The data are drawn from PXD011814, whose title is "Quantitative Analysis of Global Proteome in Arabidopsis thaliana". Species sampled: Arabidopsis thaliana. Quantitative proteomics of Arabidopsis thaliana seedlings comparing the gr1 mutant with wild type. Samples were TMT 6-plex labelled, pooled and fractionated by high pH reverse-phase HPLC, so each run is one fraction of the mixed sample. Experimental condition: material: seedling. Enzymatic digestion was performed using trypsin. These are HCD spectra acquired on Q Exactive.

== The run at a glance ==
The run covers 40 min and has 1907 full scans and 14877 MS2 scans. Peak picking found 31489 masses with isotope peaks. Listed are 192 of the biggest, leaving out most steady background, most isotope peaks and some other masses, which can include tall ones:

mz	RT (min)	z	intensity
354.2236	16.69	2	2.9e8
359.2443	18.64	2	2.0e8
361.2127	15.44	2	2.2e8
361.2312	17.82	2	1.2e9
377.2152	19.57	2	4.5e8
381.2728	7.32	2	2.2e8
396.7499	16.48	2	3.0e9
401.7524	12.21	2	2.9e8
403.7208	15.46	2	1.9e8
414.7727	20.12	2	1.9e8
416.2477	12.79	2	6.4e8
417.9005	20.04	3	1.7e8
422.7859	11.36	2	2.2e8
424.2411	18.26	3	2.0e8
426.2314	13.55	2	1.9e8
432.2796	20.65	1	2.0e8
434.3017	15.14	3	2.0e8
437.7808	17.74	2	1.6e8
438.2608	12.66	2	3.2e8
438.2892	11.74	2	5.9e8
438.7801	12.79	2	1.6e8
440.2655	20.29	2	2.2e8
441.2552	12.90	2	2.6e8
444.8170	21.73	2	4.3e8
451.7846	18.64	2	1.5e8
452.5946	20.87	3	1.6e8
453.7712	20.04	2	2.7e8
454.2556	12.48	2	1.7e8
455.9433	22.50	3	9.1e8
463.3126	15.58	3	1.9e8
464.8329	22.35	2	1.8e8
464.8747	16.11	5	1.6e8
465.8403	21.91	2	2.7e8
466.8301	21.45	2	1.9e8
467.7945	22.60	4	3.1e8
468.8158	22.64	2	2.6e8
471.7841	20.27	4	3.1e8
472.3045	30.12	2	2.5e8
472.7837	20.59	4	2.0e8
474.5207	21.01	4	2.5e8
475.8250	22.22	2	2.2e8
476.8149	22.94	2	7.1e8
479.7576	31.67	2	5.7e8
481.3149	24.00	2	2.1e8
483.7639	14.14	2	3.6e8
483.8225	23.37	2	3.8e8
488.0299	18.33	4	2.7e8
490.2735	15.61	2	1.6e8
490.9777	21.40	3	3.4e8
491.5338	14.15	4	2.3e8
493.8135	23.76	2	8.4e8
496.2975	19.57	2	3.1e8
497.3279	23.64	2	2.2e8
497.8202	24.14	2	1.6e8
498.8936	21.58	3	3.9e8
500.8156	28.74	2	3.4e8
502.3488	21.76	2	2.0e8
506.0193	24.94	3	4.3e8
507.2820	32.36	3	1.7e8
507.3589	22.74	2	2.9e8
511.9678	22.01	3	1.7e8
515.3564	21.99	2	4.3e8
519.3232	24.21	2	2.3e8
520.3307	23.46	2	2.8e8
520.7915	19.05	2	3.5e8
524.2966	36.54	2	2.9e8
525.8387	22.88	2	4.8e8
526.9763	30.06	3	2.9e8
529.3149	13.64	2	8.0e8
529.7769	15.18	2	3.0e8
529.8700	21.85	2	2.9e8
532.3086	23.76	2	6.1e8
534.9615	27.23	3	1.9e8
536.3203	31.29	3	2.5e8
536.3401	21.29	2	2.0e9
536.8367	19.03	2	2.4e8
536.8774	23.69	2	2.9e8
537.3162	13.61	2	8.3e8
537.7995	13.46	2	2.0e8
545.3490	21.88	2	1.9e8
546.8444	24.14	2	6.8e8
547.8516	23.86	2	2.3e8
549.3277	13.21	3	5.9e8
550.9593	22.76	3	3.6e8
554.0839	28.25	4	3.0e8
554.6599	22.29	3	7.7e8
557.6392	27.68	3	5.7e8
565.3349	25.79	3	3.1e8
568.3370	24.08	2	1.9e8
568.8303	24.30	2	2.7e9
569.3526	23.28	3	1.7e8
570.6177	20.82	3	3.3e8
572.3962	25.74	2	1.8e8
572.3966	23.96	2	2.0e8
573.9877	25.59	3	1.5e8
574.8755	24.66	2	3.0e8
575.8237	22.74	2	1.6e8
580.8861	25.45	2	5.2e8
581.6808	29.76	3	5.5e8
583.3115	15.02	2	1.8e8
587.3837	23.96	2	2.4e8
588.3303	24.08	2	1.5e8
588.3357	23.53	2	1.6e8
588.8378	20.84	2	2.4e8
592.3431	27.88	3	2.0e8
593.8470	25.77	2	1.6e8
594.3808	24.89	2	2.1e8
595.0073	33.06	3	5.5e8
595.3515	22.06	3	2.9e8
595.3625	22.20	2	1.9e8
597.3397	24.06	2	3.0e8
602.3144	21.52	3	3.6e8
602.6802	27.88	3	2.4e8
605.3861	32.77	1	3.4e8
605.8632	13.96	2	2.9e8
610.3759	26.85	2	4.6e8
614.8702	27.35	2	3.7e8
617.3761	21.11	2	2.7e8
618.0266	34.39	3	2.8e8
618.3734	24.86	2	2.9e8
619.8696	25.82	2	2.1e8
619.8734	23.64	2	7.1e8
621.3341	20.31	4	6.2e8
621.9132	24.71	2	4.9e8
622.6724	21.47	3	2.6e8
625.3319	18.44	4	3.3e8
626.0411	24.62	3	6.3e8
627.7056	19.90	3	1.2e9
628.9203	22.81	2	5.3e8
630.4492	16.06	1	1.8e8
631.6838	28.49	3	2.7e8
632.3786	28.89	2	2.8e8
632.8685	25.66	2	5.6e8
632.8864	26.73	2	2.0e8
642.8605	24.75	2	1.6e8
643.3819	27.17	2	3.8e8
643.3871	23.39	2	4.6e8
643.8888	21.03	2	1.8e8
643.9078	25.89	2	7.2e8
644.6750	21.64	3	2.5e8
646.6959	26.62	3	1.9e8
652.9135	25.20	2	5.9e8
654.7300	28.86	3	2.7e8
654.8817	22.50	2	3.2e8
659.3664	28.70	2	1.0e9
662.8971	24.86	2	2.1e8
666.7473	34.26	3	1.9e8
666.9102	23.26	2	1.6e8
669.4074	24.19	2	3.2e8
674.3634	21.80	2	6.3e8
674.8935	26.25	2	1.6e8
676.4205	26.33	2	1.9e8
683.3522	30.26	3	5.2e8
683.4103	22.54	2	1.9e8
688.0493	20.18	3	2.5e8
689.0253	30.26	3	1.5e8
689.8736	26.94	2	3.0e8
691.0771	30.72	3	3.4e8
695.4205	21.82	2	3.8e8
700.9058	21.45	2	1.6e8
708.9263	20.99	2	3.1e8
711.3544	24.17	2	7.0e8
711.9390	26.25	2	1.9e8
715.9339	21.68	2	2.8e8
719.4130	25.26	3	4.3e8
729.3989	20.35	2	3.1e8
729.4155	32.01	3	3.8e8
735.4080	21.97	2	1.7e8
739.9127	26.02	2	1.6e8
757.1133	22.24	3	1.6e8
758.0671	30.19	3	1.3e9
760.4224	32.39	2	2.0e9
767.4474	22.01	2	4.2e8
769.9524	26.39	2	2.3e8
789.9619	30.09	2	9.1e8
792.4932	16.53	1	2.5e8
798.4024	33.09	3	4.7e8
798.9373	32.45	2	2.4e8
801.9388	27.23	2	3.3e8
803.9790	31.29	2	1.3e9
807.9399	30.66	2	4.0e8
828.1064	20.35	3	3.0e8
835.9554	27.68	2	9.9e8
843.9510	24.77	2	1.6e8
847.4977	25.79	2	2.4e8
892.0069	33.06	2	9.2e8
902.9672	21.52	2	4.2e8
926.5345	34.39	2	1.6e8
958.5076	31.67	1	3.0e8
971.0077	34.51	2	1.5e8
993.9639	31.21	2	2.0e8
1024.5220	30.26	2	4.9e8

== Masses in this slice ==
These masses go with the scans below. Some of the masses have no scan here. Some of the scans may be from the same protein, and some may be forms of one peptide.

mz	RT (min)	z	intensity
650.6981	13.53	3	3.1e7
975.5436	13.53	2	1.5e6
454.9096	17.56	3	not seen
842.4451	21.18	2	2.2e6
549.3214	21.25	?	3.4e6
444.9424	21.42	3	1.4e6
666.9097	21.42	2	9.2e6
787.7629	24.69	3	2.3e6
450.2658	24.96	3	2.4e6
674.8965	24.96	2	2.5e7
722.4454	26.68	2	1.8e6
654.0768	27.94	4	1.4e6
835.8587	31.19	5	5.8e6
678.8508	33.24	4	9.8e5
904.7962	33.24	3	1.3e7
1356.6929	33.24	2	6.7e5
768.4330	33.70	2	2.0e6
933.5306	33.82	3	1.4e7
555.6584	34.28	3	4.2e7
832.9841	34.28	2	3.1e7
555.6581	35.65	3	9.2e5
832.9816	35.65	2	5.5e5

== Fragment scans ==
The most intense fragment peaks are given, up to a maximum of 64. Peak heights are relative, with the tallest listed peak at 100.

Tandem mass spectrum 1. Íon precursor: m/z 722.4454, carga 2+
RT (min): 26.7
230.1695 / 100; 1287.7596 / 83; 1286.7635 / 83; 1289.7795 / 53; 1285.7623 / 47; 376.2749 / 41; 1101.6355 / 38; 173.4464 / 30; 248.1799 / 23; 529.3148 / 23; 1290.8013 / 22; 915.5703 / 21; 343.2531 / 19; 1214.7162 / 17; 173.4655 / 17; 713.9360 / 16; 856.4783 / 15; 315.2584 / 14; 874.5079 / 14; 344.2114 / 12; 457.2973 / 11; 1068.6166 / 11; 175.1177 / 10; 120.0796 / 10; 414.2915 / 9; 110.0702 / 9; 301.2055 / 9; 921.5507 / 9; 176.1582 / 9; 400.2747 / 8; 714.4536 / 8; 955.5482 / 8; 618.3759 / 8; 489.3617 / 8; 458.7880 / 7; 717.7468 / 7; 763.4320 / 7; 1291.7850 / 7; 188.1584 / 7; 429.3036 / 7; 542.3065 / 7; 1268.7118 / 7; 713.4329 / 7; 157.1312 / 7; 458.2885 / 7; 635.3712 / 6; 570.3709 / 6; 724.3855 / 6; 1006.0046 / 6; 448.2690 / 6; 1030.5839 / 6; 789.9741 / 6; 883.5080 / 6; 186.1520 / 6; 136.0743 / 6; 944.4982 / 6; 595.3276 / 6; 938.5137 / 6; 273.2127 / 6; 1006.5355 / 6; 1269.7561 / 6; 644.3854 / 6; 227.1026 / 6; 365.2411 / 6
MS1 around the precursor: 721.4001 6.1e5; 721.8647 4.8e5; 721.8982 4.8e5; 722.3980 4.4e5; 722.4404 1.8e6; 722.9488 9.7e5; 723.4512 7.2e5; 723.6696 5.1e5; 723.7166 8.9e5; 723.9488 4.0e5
Top hit: [TMT6plex]-NLLGNDVIK[TMT6plex]
Certainty: 0.90
Source protein: Glutathione S-transferase U7 (GSTU7, Q9ZW24)
Assignments: intact tag at 230.1695 | b1 at 344.2114 | y1 at 376.2749 | a2 at 429.3036 | b2 at 457.2973 | y2 at 489.3617 | b3 at 570.3709 | p-H2O^2 at 713.4329 | p-NH3^2 at 713.9360 | b6 at 856.4783 | y6 at 874.5079 | b7-NH3 at 938.5137 | b7 at 955.5482 | b8 at 1068.6166

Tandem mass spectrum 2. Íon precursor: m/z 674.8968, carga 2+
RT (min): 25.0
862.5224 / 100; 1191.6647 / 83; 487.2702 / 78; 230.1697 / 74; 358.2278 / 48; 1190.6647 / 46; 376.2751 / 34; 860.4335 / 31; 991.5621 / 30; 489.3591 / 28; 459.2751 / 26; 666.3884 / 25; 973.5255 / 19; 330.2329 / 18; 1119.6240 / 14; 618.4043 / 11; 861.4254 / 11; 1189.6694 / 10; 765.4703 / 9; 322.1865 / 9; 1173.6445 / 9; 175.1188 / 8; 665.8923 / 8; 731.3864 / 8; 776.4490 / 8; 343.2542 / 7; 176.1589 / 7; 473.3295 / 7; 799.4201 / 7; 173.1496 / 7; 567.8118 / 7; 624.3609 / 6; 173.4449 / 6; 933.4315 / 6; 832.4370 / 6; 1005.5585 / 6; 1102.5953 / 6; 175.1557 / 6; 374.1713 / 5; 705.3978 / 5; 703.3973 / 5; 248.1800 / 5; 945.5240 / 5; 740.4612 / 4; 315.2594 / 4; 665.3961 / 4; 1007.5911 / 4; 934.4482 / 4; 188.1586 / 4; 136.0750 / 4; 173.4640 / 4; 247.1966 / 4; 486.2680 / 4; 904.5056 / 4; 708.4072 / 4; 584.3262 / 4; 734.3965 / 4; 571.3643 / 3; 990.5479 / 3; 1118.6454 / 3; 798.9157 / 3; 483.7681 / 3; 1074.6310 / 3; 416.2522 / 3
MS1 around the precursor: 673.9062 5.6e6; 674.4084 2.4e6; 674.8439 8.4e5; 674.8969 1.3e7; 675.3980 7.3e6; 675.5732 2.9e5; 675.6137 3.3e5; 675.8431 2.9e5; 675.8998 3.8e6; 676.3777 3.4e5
Top hit: [TMT6plex]-QEPFELK[TMT6plex]
Certainty: 0.99
Source protein: Alpha-L-arabinofuranosidase 1 (ASD1, Q9SG80)
Assignments: intact tag at 230.1697 | a1 at 330.2329 | b1 at 358.2278 | internal EPF at 374.1713 | y1 at 376.2751 | a2 at 459.2751 | b2 at 487.2702 | y2 at 489.3591 | b3 at 584.3262 | y3 at 618.4043 | p-H2O^2 at 665.8923 | p-NH3^2 at 666.3884 | a4 at 703.3973 | b4 at 731.3864 | y4 at 765.4703 | a5 at 832.4370 | b5 at 860.4335 | y5 at 862.5224 | a6 at 945.5240 | b6 at 973.5255 | y6 at 991.5621

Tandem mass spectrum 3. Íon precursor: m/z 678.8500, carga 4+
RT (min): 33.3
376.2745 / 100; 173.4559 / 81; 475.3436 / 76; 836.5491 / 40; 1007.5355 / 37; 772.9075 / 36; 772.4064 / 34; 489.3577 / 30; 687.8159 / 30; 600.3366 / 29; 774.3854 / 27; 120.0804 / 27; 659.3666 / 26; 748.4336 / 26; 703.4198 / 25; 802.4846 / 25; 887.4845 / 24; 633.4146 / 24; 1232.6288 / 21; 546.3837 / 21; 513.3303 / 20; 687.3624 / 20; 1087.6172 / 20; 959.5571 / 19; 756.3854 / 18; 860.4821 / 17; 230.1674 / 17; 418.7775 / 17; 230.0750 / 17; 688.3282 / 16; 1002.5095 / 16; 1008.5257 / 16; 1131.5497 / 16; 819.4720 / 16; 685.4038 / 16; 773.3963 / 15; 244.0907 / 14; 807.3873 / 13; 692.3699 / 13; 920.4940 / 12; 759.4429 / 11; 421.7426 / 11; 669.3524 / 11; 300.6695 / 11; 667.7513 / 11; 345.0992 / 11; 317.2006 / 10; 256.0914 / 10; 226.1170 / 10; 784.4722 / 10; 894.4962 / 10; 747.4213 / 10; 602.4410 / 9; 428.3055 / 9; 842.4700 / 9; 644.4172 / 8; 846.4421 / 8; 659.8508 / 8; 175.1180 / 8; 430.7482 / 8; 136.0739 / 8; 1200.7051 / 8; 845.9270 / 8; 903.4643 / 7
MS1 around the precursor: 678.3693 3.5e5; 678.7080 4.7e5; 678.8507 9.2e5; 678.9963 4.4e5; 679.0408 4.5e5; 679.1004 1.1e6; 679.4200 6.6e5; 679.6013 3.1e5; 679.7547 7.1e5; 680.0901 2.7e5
Top hit: [TMT6plex]-SPWSSLDENEAFLSTADSAVK[TMT6plex]
Certainty: 0.99
Source protein: Nudix hydrolase 3 (NUDT3, Q8L831)
Assignments: imm F at 120.0804 | intact tag at 230.1674 | b1 at 317.2006 | y1 at 376.2745 | y2 at 475.3436 | y3 at 546.3837 | b3 at 600.3366 | y4 at 633.4146 | a4 at 659.3666 | b4-H2O at 669.3524 | b4 at 687.3624 | y5 at 748.4336 | b5-H2O at 756.3854 | b5 at 774.3854 | y6 at 819.4720 | b6 at 887.4845 | b7 at 1002.5095 | b8 at 1131.5497

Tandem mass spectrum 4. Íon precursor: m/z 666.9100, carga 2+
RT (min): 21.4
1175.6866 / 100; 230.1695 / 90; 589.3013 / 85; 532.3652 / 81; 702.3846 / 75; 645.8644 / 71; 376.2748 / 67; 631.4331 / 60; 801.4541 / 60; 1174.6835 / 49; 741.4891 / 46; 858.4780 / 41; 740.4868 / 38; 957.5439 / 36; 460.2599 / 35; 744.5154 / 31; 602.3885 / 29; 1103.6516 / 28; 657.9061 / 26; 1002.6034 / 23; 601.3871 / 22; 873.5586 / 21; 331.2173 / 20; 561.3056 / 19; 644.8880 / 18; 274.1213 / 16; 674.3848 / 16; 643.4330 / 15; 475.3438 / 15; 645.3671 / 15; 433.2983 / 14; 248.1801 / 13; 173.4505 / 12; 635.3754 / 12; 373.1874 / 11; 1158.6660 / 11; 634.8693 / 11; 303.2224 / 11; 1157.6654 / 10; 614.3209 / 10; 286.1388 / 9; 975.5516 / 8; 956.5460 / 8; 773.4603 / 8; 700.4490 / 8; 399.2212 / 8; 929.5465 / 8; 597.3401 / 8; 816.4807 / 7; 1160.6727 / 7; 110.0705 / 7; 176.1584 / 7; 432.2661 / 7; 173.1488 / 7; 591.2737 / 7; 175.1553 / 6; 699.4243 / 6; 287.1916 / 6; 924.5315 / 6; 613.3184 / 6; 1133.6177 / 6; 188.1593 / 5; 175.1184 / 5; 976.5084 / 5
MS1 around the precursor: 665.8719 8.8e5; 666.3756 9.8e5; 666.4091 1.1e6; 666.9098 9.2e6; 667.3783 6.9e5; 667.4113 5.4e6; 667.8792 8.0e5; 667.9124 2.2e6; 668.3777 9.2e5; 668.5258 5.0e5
Top hit: [TMT6plex]-TEEIVGVK[TMT6plex]
Certainty: 0.99
Source protein: Glutathione S-transferase U7 (GSTU7, Q9ZW24)
Assignments: intact tag at 230.1695 | a1 at 303.2224 | b1 at 331.2173 | y1 at 376.2748 | internal EIVG at 399.2212 | a2 at 432.2661 | b2 at 460.2599 | y2 at 475.3438 | y3 at 532.3652 | a3 at 561.3056 | b3 at 589.3013 | y4 at 631.4331 | p-H2O^2 at 657.9061 | b4 at 702.3846 | y5 at 744.5154 | a5 at 773.4603 | b5 at 801.4541 | b6 at 858.4780 | y6 at 873.5586 | a7 at 929.5465 | b7 at 957.5439 | y7 at 1002.6034

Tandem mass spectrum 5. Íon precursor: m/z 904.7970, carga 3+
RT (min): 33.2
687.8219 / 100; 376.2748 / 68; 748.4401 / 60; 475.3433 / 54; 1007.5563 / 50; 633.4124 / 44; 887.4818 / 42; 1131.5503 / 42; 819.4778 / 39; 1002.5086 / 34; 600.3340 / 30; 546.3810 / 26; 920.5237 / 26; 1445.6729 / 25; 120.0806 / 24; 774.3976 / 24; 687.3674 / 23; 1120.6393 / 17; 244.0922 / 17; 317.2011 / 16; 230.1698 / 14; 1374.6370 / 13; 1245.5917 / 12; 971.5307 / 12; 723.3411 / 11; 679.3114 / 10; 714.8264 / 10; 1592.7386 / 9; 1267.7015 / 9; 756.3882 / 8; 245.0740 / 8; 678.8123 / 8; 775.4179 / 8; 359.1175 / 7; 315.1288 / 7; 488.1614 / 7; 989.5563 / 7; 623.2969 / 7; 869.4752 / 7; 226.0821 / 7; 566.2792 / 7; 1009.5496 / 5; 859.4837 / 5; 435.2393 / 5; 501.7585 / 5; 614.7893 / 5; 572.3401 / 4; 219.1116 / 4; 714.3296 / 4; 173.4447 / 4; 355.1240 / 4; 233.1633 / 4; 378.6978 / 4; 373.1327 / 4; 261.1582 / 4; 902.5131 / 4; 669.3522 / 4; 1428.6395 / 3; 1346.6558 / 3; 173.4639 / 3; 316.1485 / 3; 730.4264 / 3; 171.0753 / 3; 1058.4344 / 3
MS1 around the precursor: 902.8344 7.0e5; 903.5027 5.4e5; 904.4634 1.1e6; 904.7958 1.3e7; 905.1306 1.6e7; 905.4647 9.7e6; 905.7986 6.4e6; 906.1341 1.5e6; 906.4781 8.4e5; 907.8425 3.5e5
Same neutral mass as scan 3, at another charge and at about the same time. The peaks in common include scan 3's b7, b8, y1, y2, y3, y4, y5 and y6.
Top hit: [TMT6plex]-SPWSSLDENEAFLSTADSAVK[TMT6plex]
Certainty: 0.99
Source protein: Nudix hydrolase 3 (NUDT3, Q8L831)
Assignments: imm F at 120.0806 | internal AF at 219.1116 | internal EN-H2O at 226.0821 | intact tag at 230.1698 | internal FL-CO at 233.1633 | internal EN at 244.0922 | internal FL at 261.1582 | internal NEA at 315.1288 | internal SLD at 316.1485 | b1 at 317.2011 | internal ENE-H2O at 355.1240 | internal DEN at 359.1175 | internal ENE at 373.1327 | y1 at 376.2748 | y2 at 475.3433 | internal DENE at 488.1614 | y3 at 546.3810 | a3 at 572.3401 | b3 at 600.3340 | y4 at 633.4124 | b4-H2O at 669.3522 | b4 at 687.3674 | y5-H2O at 730.4264 | y5 at 748.4401 | b5-H2O at 756.3882 | b5 at 774.3976 | y6 at 819.4778 | a6 at 859.4837 | b6-H2O at 869.4752 | b6 at 887.4818 | y7-H2O at 902.5131 | y7 at 920.5237 | b7 at 1002.5086 | y8 at 1007.5563 | y9 at 1120.6393 | b8 at 1131.5503 | b9 at 1245.5917 | y10 at 1267.7015 | b10 at 1374.6370 | b11-NH3 at 1428.6395 | b11 at 1445.6729 | b12 at 1592.7386

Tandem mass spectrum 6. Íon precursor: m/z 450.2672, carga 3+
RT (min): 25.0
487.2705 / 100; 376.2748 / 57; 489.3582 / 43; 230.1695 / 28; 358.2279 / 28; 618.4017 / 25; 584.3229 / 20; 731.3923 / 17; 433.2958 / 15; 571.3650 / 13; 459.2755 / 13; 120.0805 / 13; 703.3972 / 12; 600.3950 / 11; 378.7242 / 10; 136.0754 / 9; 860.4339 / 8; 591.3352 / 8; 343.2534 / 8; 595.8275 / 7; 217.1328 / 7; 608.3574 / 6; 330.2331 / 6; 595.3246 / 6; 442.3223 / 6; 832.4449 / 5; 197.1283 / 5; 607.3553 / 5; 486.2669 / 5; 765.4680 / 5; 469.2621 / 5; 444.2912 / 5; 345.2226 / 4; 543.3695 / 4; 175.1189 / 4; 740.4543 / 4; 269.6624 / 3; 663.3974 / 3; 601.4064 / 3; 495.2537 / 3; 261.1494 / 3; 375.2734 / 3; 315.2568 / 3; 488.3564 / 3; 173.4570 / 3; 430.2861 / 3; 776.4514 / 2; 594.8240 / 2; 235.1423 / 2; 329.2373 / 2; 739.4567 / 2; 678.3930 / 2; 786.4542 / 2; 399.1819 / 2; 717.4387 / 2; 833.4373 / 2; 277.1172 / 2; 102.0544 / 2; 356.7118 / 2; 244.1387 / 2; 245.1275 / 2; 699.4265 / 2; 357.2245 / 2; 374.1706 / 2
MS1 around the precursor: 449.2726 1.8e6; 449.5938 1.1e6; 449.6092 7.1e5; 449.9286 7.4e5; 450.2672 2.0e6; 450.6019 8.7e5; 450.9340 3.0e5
The same neutral mass as scan 2, in a different charge state and at about the same time. Shared peaks include scan 2's b2, b3, b4, b5, y1, y2, y3 and y4.
Top hit: [TMT6plex]-QEPFELK[TMT6plex]
Certainty: 0.99
Source protein: Alpha-L-arabinofuranosidase 1 (ASD1, Q9SG80)
Assignments: imm E at 102.0544 | imm F at 120.0805 | internal PF-CO at 217.1328 | intact tag at 230.1695 | internal PF at 245.1275 | internal FE at 277.1172 | a1 at 330.2331 | b1 at 358.2279 | internal EPF at 374.1706 | y1 at 376.2748 | a2 at 459.2755 | b2-H2O at 469.2621 | b2 at 487.2705 | y2 at 489.3582 | b3 at 584.3229 | y3-H2O at 600.3950 | y3 at 618.4017 | a4 at 703.3972 | b4 at 731.3923 | y4 at 765.4680 | b5 at 860.4339
Looks chimeric with: [TMT6plex]-LVEPAYVAVR (3+, m/z 449.27): y1 at 175.1189 | y3 at 345.2226 | b2 at 442.3223 | y4 at 444.2912 | b3 at 571.3650 | y5 at 607.3553 | y6 at 678.3930 | b5 at 739.4567

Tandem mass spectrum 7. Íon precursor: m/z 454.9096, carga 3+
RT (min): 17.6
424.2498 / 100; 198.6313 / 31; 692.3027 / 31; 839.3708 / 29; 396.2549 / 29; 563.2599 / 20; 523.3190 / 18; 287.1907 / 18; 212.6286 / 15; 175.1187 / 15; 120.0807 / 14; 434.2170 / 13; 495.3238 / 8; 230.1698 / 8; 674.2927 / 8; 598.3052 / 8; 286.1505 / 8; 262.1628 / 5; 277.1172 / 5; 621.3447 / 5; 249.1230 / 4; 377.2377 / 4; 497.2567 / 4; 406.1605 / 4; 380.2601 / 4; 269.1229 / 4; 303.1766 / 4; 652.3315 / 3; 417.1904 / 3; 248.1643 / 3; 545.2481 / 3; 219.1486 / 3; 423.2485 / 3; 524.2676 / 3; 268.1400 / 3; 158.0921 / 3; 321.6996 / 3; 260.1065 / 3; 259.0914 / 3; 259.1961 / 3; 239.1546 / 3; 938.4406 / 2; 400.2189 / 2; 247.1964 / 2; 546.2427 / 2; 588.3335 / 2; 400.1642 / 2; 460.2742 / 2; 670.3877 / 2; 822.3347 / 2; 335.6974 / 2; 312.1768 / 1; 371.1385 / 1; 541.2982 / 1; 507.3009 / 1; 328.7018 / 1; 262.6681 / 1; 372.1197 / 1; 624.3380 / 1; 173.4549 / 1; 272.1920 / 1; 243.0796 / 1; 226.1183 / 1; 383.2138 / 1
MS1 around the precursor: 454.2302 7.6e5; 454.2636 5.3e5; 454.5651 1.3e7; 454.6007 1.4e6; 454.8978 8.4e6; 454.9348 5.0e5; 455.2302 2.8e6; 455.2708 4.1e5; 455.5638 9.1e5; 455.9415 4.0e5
Top hit: [TMT6plex]-FM[Oxidation]QLTNAHR
Certainty: 0.90
Source protein: ATP synthase subunit O, mitochondrial (At5g13450, Q96251)
Assignments: imm F at 120.0807 | y1-NH3 at 158.0921 | y1 at 175.1187 | intact tag at 230.1698 | y2 at 312.1768 | b1 at 377.2377 | y3 at 383.2138 | b2-CH4SO at 460.2742 | y4 at 497.2567 | b2 at 524.2676 | b3-CH4SO at 588.3335 | y5 at 598.3052 | a3 at 624.3380 | b3 at 652.3315

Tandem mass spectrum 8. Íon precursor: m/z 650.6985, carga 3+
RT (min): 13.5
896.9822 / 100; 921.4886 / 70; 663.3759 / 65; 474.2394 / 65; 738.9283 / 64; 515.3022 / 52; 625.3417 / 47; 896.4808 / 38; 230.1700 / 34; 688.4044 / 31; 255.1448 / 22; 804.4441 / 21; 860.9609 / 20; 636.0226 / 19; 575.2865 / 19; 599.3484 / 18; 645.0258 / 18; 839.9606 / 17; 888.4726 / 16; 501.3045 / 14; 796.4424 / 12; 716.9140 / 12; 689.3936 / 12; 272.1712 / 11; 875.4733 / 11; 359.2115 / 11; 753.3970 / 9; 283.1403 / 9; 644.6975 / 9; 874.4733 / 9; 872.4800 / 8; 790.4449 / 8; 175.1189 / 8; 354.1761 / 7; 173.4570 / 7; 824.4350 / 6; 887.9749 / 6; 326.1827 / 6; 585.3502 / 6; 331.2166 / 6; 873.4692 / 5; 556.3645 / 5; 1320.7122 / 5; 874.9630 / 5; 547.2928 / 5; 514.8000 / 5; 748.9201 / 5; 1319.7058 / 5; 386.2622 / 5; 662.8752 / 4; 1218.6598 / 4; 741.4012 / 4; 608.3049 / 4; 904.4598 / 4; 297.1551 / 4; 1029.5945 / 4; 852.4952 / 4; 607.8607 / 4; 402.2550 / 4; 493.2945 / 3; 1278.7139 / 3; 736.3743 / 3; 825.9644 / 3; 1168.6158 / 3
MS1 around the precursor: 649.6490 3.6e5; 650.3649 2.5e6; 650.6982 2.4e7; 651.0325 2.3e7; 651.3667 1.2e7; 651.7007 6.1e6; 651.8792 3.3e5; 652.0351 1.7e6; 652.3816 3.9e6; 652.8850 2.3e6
Top hit: [TMT6plex]-EDTPK[TMT6plex]PAQPGQAPR
Certainty: 0.99
Source protein: Small ribosomal subunit protein eS26x (RPS26C, Q9LYK9)
Assignments: y1 at 175.1189 | intact tag at 230.1700 | y2-NH3 at 255.1448 | y2 at 272.1712 | internal QPG at 283.1403 | internal PAQ at 297.1551 | y3-NH3 at 326.1827 | a1 at 331.2166 | internal AQPG at 354.1761 | b1 at 359.2115 | b2 at 474.2394 | b5^2 at 515.3022 | a3 at 547.2928 | internal TPK[TMT6plex] at 556.3645 | b3 at 575.2865 | b7^2 at 599.3484 | y6 at 625.3417 | p-H2O^3 at 644.6975 | p-NH3^3 at 645.0258 | b8^2 at 663.3759 | y11^2 at 688.4044 | y7-NH3 at 736.3743 | y12^2 at 738.9283 | y7 at 753.3970 | y13^2 at 796.4424 | b11^2 at 804.4441 | y8 at 824.4350 | b12^2 at 839.9606 | y9-NH3 at 904.4598 | y9 at 921.4886 | b5 at 1029.5945

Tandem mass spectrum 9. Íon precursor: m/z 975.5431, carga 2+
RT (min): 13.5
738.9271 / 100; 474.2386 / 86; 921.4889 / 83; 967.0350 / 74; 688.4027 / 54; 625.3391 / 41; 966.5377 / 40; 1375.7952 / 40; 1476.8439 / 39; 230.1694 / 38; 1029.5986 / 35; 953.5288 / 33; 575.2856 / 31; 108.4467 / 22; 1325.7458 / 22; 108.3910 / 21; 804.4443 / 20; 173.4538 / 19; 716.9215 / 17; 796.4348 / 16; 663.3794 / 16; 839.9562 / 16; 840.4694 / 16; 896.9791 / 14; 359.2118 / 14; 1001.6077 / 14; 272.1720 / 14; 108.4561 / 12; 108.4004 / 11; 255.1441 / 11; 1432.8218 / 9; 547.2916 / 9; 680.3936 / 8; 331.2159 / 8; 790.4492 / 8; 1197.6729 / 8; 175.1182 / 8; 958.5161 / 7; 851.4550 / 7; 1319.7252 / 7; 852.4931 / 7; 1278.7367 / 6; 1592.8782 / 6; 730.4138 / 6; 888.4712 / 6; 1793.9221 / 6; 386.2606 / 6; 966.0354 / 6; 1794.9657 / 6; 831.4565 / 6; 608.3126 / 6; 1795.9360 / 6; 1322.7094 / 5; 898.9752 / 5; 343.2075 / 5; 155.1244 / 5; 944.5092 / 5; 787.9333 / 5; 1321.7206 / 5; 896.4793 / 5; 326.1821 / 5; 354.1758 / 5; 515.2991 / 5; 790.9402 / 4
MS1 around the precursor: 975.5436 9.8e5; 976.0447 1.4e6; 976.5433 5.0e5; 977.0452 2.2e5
Same neutral mass as scan 8, at another charge and at about the same time. Shared peaks include that scan's b12^2, y1, y2, y6, y9, y11^2, y12^2 and y13^2.
Top hit: [TMT6plex]-EDTPK[TMT6plex]PAQPGQAPR
Certainty: 0.99
Source protein: Small ribosomal subunit protein eS26x (RPS26C, Q9LYK9)
Assignments: y1 at 175.1182 | intact tag at 230.1694 | y2-NH3 at 255.1441 | y2 at 272.1720 | y3-NH3 at 326.1821 | a1 at 331.2159 | y3 at 343.2075 | internal AQPG at 354.1758 | b1 at 359.2118 | b2 at 474.2386 | a3 at 547.2916 | b3 at 575.2856 | y6-NH3 at 608.3126 | y6 at 625.3391 | b8^2 at 663.3794 | y11^2 at 688.4027 | y12-NH3^2 at 730.4138 | y12^2 at 738.9271 | y13-NH3^2 at 787.9333 | y13^2 at 796.4348 | b11^2 at 804.4443 | b12-NH3^2 at 831.4565 | b12^2 at 839.9562 | y9 at 921.4889 | p-H2O^2 at 966.5377 | p-NH3^2 at 967.0350 | b5 at 1029.5986 | b7 at 1197.6729 | y10 at 1278.7367 | b8 at 1325.7458 | y11 at 1375.7952 | y12 at 1476.8439

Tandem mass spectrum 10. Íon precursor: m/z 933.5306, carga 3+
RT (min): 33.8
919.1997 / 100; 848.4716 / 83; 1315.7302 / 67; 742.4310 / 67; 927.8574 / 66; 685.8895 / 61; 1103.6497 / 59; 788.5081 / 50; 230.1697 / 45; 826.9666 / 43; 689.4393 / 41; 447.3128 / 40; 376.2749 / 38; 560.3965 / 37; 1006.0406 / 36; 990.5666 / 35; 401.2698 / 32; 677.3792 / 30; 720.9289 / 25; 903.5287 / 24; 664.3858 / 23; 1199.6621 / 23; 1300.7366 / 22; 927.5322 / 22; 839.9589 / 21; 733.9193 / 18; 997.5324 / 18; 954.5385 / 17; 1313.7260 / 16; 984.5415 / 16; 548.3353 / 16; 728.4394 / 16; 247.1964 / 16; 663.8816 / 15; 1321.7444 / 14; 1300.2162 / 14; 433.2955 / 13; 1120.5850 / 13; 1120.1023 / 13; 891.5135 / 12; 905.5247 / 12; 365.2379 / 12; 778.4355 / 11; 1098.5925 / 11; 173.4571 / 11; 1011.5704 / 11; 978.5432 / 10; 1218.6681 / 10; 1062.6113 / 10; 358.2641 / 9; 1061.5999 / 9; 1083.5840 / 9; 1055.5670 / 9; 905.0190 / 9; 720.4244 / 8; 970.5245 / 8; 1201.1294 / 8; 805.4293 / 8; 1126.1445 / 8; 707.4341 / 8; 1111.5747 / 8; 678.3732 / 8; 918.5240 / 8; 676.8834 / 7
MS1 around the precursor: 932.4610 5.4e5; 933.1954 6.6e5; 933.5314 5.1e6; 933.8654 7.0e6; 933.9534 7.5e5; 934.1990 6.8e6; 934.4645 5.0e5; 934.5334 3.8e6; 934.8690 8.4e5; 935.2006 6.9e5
Top hit: unidentified

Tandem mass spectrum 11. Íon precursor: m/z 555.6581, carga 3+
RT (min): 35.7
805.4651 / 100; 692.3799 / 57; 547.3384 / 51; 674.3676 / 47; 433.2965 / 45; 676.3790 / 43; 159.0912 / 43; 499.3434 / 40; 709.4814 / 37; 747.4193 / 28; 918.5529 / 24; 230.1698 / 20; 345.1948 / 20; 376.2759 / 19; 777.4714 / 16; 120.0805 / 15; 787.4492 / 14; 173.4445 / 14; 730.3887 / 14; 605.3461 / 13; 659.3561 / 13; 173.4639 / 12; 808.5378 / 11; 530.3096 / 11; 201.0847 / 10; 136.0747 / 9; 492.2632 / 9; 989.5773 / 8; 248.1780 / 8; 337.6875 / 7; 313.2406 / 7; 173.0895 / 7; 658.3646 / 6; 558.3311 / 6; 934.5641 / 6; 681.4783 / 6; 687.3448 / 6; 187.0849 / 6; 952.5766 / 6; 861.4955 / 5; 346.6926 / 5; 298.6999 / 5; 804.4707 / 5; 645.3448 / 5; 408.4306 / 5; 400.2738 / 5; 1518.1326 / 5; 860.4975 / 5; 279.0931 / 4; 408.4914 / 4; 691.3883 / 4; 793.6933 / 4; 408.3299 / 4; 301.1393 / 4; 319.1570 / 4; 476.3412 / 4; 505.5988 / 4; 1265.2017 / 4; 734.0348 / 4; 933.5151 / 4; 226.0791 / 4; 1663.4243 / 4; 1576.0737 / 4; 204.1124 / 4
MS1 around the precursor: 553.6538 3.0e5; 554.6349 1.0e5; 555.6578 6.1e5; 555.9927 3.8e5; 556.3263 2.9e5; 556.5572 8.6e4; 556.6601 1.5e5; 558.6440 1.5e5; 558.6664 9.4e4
Top hit: [TMT6plex]-N[Deamidated]FLSLLAENGK[TMT6plex]
Certainty: 0.99
Source protein: ATP synthase subunit O, mitochondrial (At5g13450, Q96251)
Assignments: imm F at 120.0805 | internal AE-CO at 173.0895 | internal AE at 201.0847 | intact tag at 230.1698 | b1 at 345.1948 | y1 at 376.2759 | y2 at 433.2965 | b2 at 492.2632 | y3-NH3 at 530.3096 | y3 at 547.3384 | b3 at 605.3461 | y4-H2O at 658.3646 | y4-NH3 at 659.3561 | b4-H2O at 674.3676 | y4 at 676.3790 | b4 at 692.3799 | y5-NH3 at 730.3887 | y5 at 747.4193 | a5 at 777.4714 | b5-H2O at 787.4492 | b5 at 805.4651 | y6 at 860.4975 | b6 at 918.5529 | b7 at 989.5773

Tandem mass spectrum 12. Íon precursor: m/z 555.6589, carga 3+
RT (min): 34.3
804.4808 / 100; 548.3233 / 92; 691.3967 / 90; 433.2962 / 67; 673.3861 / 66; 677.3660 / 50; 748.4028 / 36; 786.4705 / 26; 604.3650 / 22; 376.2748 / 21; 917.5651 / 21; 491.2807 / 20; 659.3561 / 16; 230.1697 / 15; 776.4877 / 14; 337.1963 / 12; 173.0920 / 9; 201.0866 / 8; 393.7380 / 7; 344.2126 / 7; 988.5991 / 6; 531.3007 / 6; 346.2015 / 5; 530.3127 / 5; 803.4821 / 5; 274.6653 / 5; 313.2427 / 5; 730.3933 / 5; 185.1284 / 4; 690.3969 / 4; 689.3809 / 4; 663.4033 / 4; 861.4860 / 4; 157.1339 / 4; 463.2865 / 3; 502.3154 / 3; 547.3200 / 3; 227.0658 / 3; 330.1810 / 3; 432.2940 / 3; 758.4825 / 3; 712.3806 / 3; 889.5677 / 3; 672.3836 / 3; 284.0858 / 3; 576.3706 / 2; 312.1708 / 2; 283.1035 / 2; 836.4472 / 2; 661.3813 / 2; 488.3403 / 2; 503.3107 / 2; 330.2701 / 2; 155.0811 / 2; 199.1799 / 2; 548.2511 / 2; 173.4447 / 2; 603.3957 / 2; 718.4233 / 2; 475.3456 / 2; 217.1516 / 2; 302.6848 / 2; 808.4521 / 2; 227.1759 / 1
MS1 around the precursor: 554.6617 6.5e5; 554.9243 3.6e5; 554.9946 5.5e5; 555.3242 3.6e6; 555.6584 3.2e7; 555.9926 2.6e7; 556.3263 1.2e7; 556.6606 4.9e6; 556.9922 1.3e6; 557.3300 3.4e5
Top hit: [TMT6plex]-NFLSLLAEN[Deamidated]GK[TMT6plex]
Certainty: 0.99
Source protein: ATP synthase subunit O, mitochondrial (At5g13450, Q96251)
Assignments: internal LA-CO at 157.1339 | internal AE-CO at 173.0920 | internal LA at 185.1284 | internal LL-CO at 199.1799 | internal AE at 201.0866 | y2^2 at 217.1516 | internal LL at 227.1759 | intact tag at 230.1697 | y3^2 at 274.6653 | y4-H2O^2 at 330.1810 | b1 at 344.2126 | y1 at 376.2748 | y2 at 433.2962 | a2 at 463.2865 | b2 at 491.2807 | y3-H2O at 530.3127 | y8^2 at 531.3007 | y3 at 548.3233 | a3 at 576.3706 | b3 at 604.3650 | y4-H2O at 659.3561 | y10^2 at 661.3813 | a4 at 663.4033 | b4-H2O at 673.3861 | y4 at 677.3660 | b4 at 691.3967 | y5-H2O at 730.3933 | y5 at 748.4028 | a5 at 776.4877 | b5-H2O at 786.4705 | b5 at 804.4808 | y6 at 861.4860 | a6 at 889.5677 | b6 at 917.5651 | b7 at 988.5991

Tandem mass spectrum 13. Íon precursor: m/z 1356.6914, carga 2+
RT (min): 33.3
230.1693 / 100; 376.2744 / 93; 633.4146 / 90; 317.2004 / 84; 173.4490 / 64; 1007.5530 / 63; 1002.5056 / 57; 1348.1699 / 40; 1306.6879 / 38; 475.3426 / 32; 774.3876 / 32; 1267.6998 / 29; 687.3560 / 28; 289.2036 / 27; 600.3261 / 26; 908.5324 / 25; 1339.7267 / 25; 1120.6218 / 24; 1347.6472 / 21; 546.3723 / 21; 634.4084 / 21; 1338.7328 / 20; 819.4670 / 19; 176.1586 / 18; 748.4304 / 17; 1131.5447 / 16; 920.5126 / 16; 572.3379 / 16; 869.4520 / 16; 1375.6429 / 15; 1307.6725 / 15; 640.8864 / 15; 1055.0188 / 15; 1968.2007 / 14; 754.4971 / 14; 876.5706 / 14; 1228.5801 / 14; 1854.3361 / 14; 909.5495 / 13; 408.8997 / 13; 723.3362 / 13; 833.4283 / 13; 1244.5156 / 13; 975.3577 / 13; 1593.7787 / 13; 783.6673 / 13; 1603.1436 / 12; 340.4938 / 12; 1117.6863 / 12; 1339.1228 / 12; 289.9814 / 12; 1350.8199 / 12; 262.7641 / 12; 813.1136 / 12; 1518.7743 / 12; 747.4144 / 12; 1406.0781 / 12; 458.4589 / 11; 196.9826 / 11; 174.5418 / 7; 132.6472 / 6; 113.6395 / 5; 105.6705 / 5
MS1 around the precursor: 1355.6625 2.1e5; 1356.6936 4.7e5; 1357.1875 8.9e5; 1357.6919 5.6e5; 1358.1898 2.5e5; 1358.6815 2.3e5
Same neutral mass as scan 5, in a different charge state and at about the same time. Shared peaks include scan 5's y3, y4, y5, y6, y7, y8, y9 and y10.
Top hit: [TMT6plex]-SPWSSLDENEAFLSTADSAVK[TMT6plex]
Certainty: 0.99
Source protein: Nudix hydrolase 3 (NUDT3, Q8L831)
Assignments: intact tag at 230.1693 | a1 at 289.2036 | b1 at 317.2004 | y1 at 376.2744 | y2 at 475.3426 | y3 at 546.3723 | a3 at 572.3379 | b3 at 600.3261 | y4 at 633.4146 | b4 at 687.3560 | y5 at 748.4304 | b5 at 774.3876 | y6 at 819.4670 | b6-H2O at 869.4520 | y7 at 920.5126 | b7 at 1002.5056 | y8 at 1007.5530 | y9 at 1120.6218 | b8 at 1131.5447 | b9-NH3 at 1228.5801 | y10 at 1267.6998 | y11 at 1338.7328 | y11 M+1 at 1339.7267 | p-H2O^2 at 1347.6472 | p-NH3^2 at 1348.1699

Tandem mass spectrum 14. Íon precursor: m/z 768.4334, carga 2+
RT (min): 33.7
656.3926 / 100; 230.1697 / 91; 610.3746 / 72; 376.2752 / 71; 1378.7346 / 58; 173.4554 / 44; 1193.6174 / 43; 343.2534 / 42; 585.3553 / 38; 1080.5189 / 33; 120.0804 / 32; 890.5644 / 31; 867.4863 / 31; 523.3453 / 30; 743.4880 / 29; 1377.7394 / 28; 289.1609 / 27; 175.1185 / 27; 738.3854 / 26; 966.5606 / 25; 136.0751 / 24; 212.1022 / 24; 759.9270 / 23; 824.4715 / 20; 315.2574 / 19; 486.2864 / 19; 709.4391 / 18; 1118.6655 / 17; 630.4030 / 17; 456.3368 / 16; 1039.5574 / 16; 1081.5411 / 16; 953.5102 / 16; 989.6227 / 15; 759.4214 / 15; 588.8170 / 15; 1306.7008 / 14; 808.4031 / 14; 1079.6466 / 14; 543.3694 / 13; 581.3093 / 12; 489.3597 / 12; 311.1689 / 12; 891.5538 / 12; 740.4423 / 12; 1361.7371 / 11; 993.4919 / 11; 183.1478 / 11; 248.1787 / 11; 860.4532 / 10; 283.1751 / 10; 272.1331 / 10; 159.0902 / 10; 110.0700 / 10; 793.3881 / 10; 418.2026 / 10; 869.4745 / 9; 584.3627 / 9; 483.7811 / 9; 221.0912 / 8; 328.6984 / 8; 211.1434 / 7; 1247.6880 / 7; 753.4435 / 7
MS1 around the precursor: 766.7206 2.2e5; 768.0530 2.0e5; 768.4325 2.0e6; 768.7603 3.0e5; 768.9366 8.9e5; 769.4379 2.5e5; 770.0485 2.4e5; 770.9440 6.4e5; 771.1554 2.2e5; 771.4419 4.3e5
Top hit: [TMT6plex]-LLSSLFVEENR
Certainty: 0.50
Next best: [TMT6plex]-ILSSLFVEENR, 0.50
Source protein: Uncharacterized protein (At2g25605, A0A178VXZ8)
Assignments, assuming the first: imm F at 120.0804 | y1 at 175.1185 | intact tag at 230.1697 | y2-NH3 at 272.1331 | y2 at 289.1609 | a1 at 315.2574 | b1 at 343.2534 | y3 at 418.2026 | b2 at 456.3368 | b3 at 543.3694 | b4 at 630.4030 | b5 at 743.4880 | p-H2O^2 at 759.4214 | p-NH3^2 at 759.9270 | y6 at 793.3881 | b6 at 890.5644 | b7 at 989.6227 | y8 at 993.4919 | y9 at 1080.5189 | b8 at 1118.6655 | y10 at 1193.6174 | b9 at 1247.6880 | b10 at 1361.7371

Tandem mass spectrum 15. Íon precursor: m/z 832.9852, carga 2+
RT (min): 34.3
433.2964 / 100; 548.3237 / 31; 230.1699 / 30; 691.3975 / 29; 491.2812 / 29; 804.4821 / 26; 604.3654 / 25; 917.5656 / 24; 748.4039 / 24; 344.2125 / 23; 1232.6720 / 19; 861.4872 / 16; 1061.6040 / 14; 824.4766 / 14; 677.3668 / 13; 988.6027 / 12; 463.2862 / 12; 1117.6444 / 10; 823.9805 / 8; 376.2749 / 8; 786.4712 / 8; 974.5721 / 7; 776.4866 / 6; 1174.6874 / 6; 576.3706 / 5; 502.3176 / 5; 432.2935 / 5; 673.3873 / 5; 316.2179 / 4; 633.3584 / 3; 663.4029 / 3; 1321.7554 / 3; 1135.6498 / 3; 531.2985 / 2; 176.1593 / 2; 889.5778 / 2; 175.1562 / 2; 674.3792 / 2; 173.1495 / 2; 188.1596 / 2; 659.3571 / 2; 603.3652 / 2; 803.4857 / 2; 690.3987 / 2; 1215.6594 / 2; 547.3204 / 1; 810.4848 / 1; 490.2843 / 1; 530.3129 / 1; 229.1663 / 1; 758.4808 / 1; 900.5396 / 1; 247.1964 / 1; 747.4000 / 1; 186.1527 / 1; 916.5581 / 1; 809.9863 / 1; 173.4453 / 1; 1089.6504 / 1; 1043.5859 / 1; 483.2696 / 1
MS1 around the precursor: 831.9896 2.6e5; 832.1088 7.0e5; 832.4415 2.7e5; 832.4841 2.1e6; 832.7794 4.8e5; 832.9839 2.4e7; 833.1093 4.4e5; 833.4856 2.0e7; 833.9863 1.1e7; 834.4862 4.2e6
The same neutral mass as scan 12, at another charge and at about the same time. Recurring here: that scan's b6, b7, y1, y2, y3, y4, y5 and y6.
Top hit: [TMT6plex]-NFLSLLAEN[Deamidated]GK[TMT6plex]
Certainty: 0.99
Source protein: ATP synthase subunit O, mitochondrial (At5g13450, Q96251)
Assignments: intact tag at 230.1699 | a1 at 316.2179 | b1 at 344.2125 | y1 at 376.2749 | y2 at 433.2964 | a2 at 463.2862 | b2 at 491.2812 | y3-H2O at 530.3129 | y3 at 548.3237 | a3 at 576.3706 | b3 at 604.3654 | y4-H2O at 659.3571 | a4 at 663.4029 | b4-H2O at 673.3873 | y4 at 677.3668 | b4 at 691.3975 | y5 at 748.4039 | a5 at 776.4866 | b5-H2O at 786.4712 | b5 at 804.4821 | p-H2O^2 at 823.9805 | p-NH3^2 at 824.4766 | y6 at 861.4872 | b6-NH3 at 900.5396 | b6 at 917.5656 | y7 at 974.5721 | b7 at 988.6027 | y8-H2O at 1043.5859 | y8 at 1061.6040 | a8 at 1089.6504 | b8 at 1117.6444 | y9 at 1174.6874 | b9 at 1232.6720 | y10 at 1321.7554

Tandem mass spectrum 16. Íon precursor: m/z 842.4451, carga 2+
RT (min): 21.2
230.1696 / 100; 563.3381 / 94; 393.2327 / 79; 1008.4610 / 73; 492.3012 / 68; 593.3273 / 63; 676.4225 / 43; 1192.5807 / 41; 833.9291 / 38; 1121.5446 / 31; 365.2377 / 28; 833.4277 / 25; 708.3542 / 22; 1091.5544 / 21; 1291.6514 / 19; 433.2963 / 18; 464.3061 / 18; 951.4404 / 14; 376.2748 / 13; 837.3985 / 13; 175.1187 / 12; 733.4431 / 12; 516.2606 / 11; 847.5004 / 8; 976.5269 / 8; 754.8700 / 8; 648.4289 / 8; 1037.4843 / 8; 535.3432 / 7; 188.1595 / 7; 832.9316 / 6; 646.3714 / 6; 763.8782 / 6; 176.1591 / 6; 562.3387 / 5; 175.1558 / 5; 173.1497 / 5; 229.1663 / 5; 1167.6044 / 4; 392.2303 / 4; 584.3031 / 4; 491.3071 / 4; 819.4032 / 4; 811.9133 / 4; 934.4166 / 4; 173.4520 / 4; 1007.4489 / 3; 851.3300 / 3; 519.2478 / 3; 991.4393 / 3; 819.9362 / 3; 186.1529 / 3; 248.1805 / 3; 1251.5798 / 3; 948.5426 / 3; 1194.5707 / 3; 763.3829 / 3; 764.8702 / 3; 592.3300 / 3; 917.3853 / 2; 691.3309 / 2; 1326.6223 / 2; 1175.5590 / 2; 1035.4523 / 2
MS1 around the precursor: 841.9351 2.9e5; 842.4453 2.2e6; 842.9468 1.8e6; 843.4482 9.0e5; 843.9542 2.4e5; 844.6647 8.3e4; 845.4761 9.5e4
Top hit: [TMT6plex]-YVAIGNEDC[Carbamidomethyl]GK[TMT6plex]
Certainty: 0.99
Source protein: Alpha-L-arabinofuranosidase 1 (ASD1, Q9SG80)
Assignments: intact tag at 230.1696 | a1 at 365.2377 | y1 at 376.2748 | b1 at 393.2327 | y2 at 433.2963 | a2 at 464.3061 | b2 at 492.3012 | a3 at 535.3432 | b3 at 563.3381 | y3 at 593.3273 | a4 at 648.4289 | b4 at 676.4225 | y4-NH3 at 691.3309 | y4 at 708.3542 | b5 at 733.4431 | p-NH3^2 at 833.9291 | y5 at 837.3985 | y6-NH3 at 934.4166 | y6 at 951.4404 | b7 at 976.5269 | y7-NH3 at 991.4393 | y7 at 1008.4610 | b8 at 1091.5544 | y8 at 1121.5446 | y9-NH3 at 1175.5590 | y9 at 1192.5807 | b9 at 1251.5798 | y10 at 1291.6514

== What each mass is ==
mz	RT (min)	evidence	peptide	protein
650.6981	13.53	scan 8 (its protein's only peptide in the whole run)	[TMT6plex]-EDTPK[TMT6plex]PAQPGQAPR	RPS26C (rests on one peptide)
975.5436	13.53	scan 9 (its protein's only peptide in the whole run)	[TMT6plex]-EDTPK[TMT6plex]PAQPGQAPR	RPS26C (rests on one peptide)
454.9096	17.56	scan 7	[TMT6plex]-FM[Oxidation]QLTNAHR	At5g13450
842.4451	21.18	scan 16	[TMT6plex]-YVAIGNEDC[Carbamidomethyl]GK[TMT6plex]	ASD1
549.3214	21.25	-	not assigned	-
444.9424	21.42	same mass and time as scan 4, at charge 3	[TMT6plex]-TEEIVGVK[TMT6plex]	GSTU7
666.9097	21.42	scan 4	[TMT6plex]-TEEIVGVK[TMT6plex]	GSTU7
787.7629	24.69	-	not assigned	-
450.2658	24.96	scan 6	[TMT6plex]-QEPFELK[TMT6plex]	ASD1
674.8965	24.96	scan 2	[TMT6plex]-QEPFELK[TMT6plex]	ASD1
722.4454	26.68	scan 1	[TMT6plex]-NLLGNDVIK[TMT6plex]	GSTU7
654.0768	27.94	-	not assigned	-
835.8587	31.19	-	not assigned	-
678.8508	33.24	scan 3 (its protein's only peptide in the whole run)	[TMT6plex]-SPWSSLDENEAFLSTADSAVK[TMT6plex]	NUDT3 (rests on one peptide)
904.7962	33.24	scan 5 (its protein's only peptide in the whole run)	[TMT6plex]-SPWSSLDENEAFLSTADSAVK[TMT6plex]	NUDT3 (rests on one peptide)
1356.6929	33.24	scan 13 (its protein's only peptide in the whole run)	[TMT6plex]-SPWSSLDENEAFLSTADSAVK[TMT6plex]	NUDT3 (rests on one peptide)
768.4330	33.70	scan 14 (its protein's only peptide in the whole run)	[TMT6plex]-LLSSLFVEENR (I or L uncertain)	Uncharacterized protein (A0A178VXZ8) (rests on one peptide)
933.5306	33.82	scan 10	not assigned	-
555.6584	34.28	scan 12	[TMT6plex]-NFLSLLAEN[Deamidated]GK[TMT6plex]	At5g13450
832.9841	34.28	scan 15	[TMT6plex]-NFLSLLAEN[Deamidated]GK[TMT6plex]	At5g13450
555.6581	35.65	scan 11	[TMT6plex]-N[Deamidated]FLSLLAENGK[TMT6plex]	At5g13450
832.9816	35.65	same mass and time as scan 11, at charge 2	[TMT6plex]-N[Deamidated]FLSLLAENGK[TMT6plex]	At5g13450

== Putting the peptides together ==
- Scans 1 and 4: 2 peptides of Glutathione S-transferase U7 (GSTU7, Q9ZW24). These scans cover residues 171-178 and 194-202 of its 227 residues.
- Scans 2, 6 and 16: 2 peptides of Alpha-L-arabinofuranosidase 1 (ASD1, Q9SG80). These scans cover residues 375-392 of its 678 residues.
- Scans 7, 11, 12 and 15: 2 peptides of ATP synthase subunit O, mitochondrial (At5g13450, Q96251). These scans cover residues 127-137 and 148-156 of its 238 residues.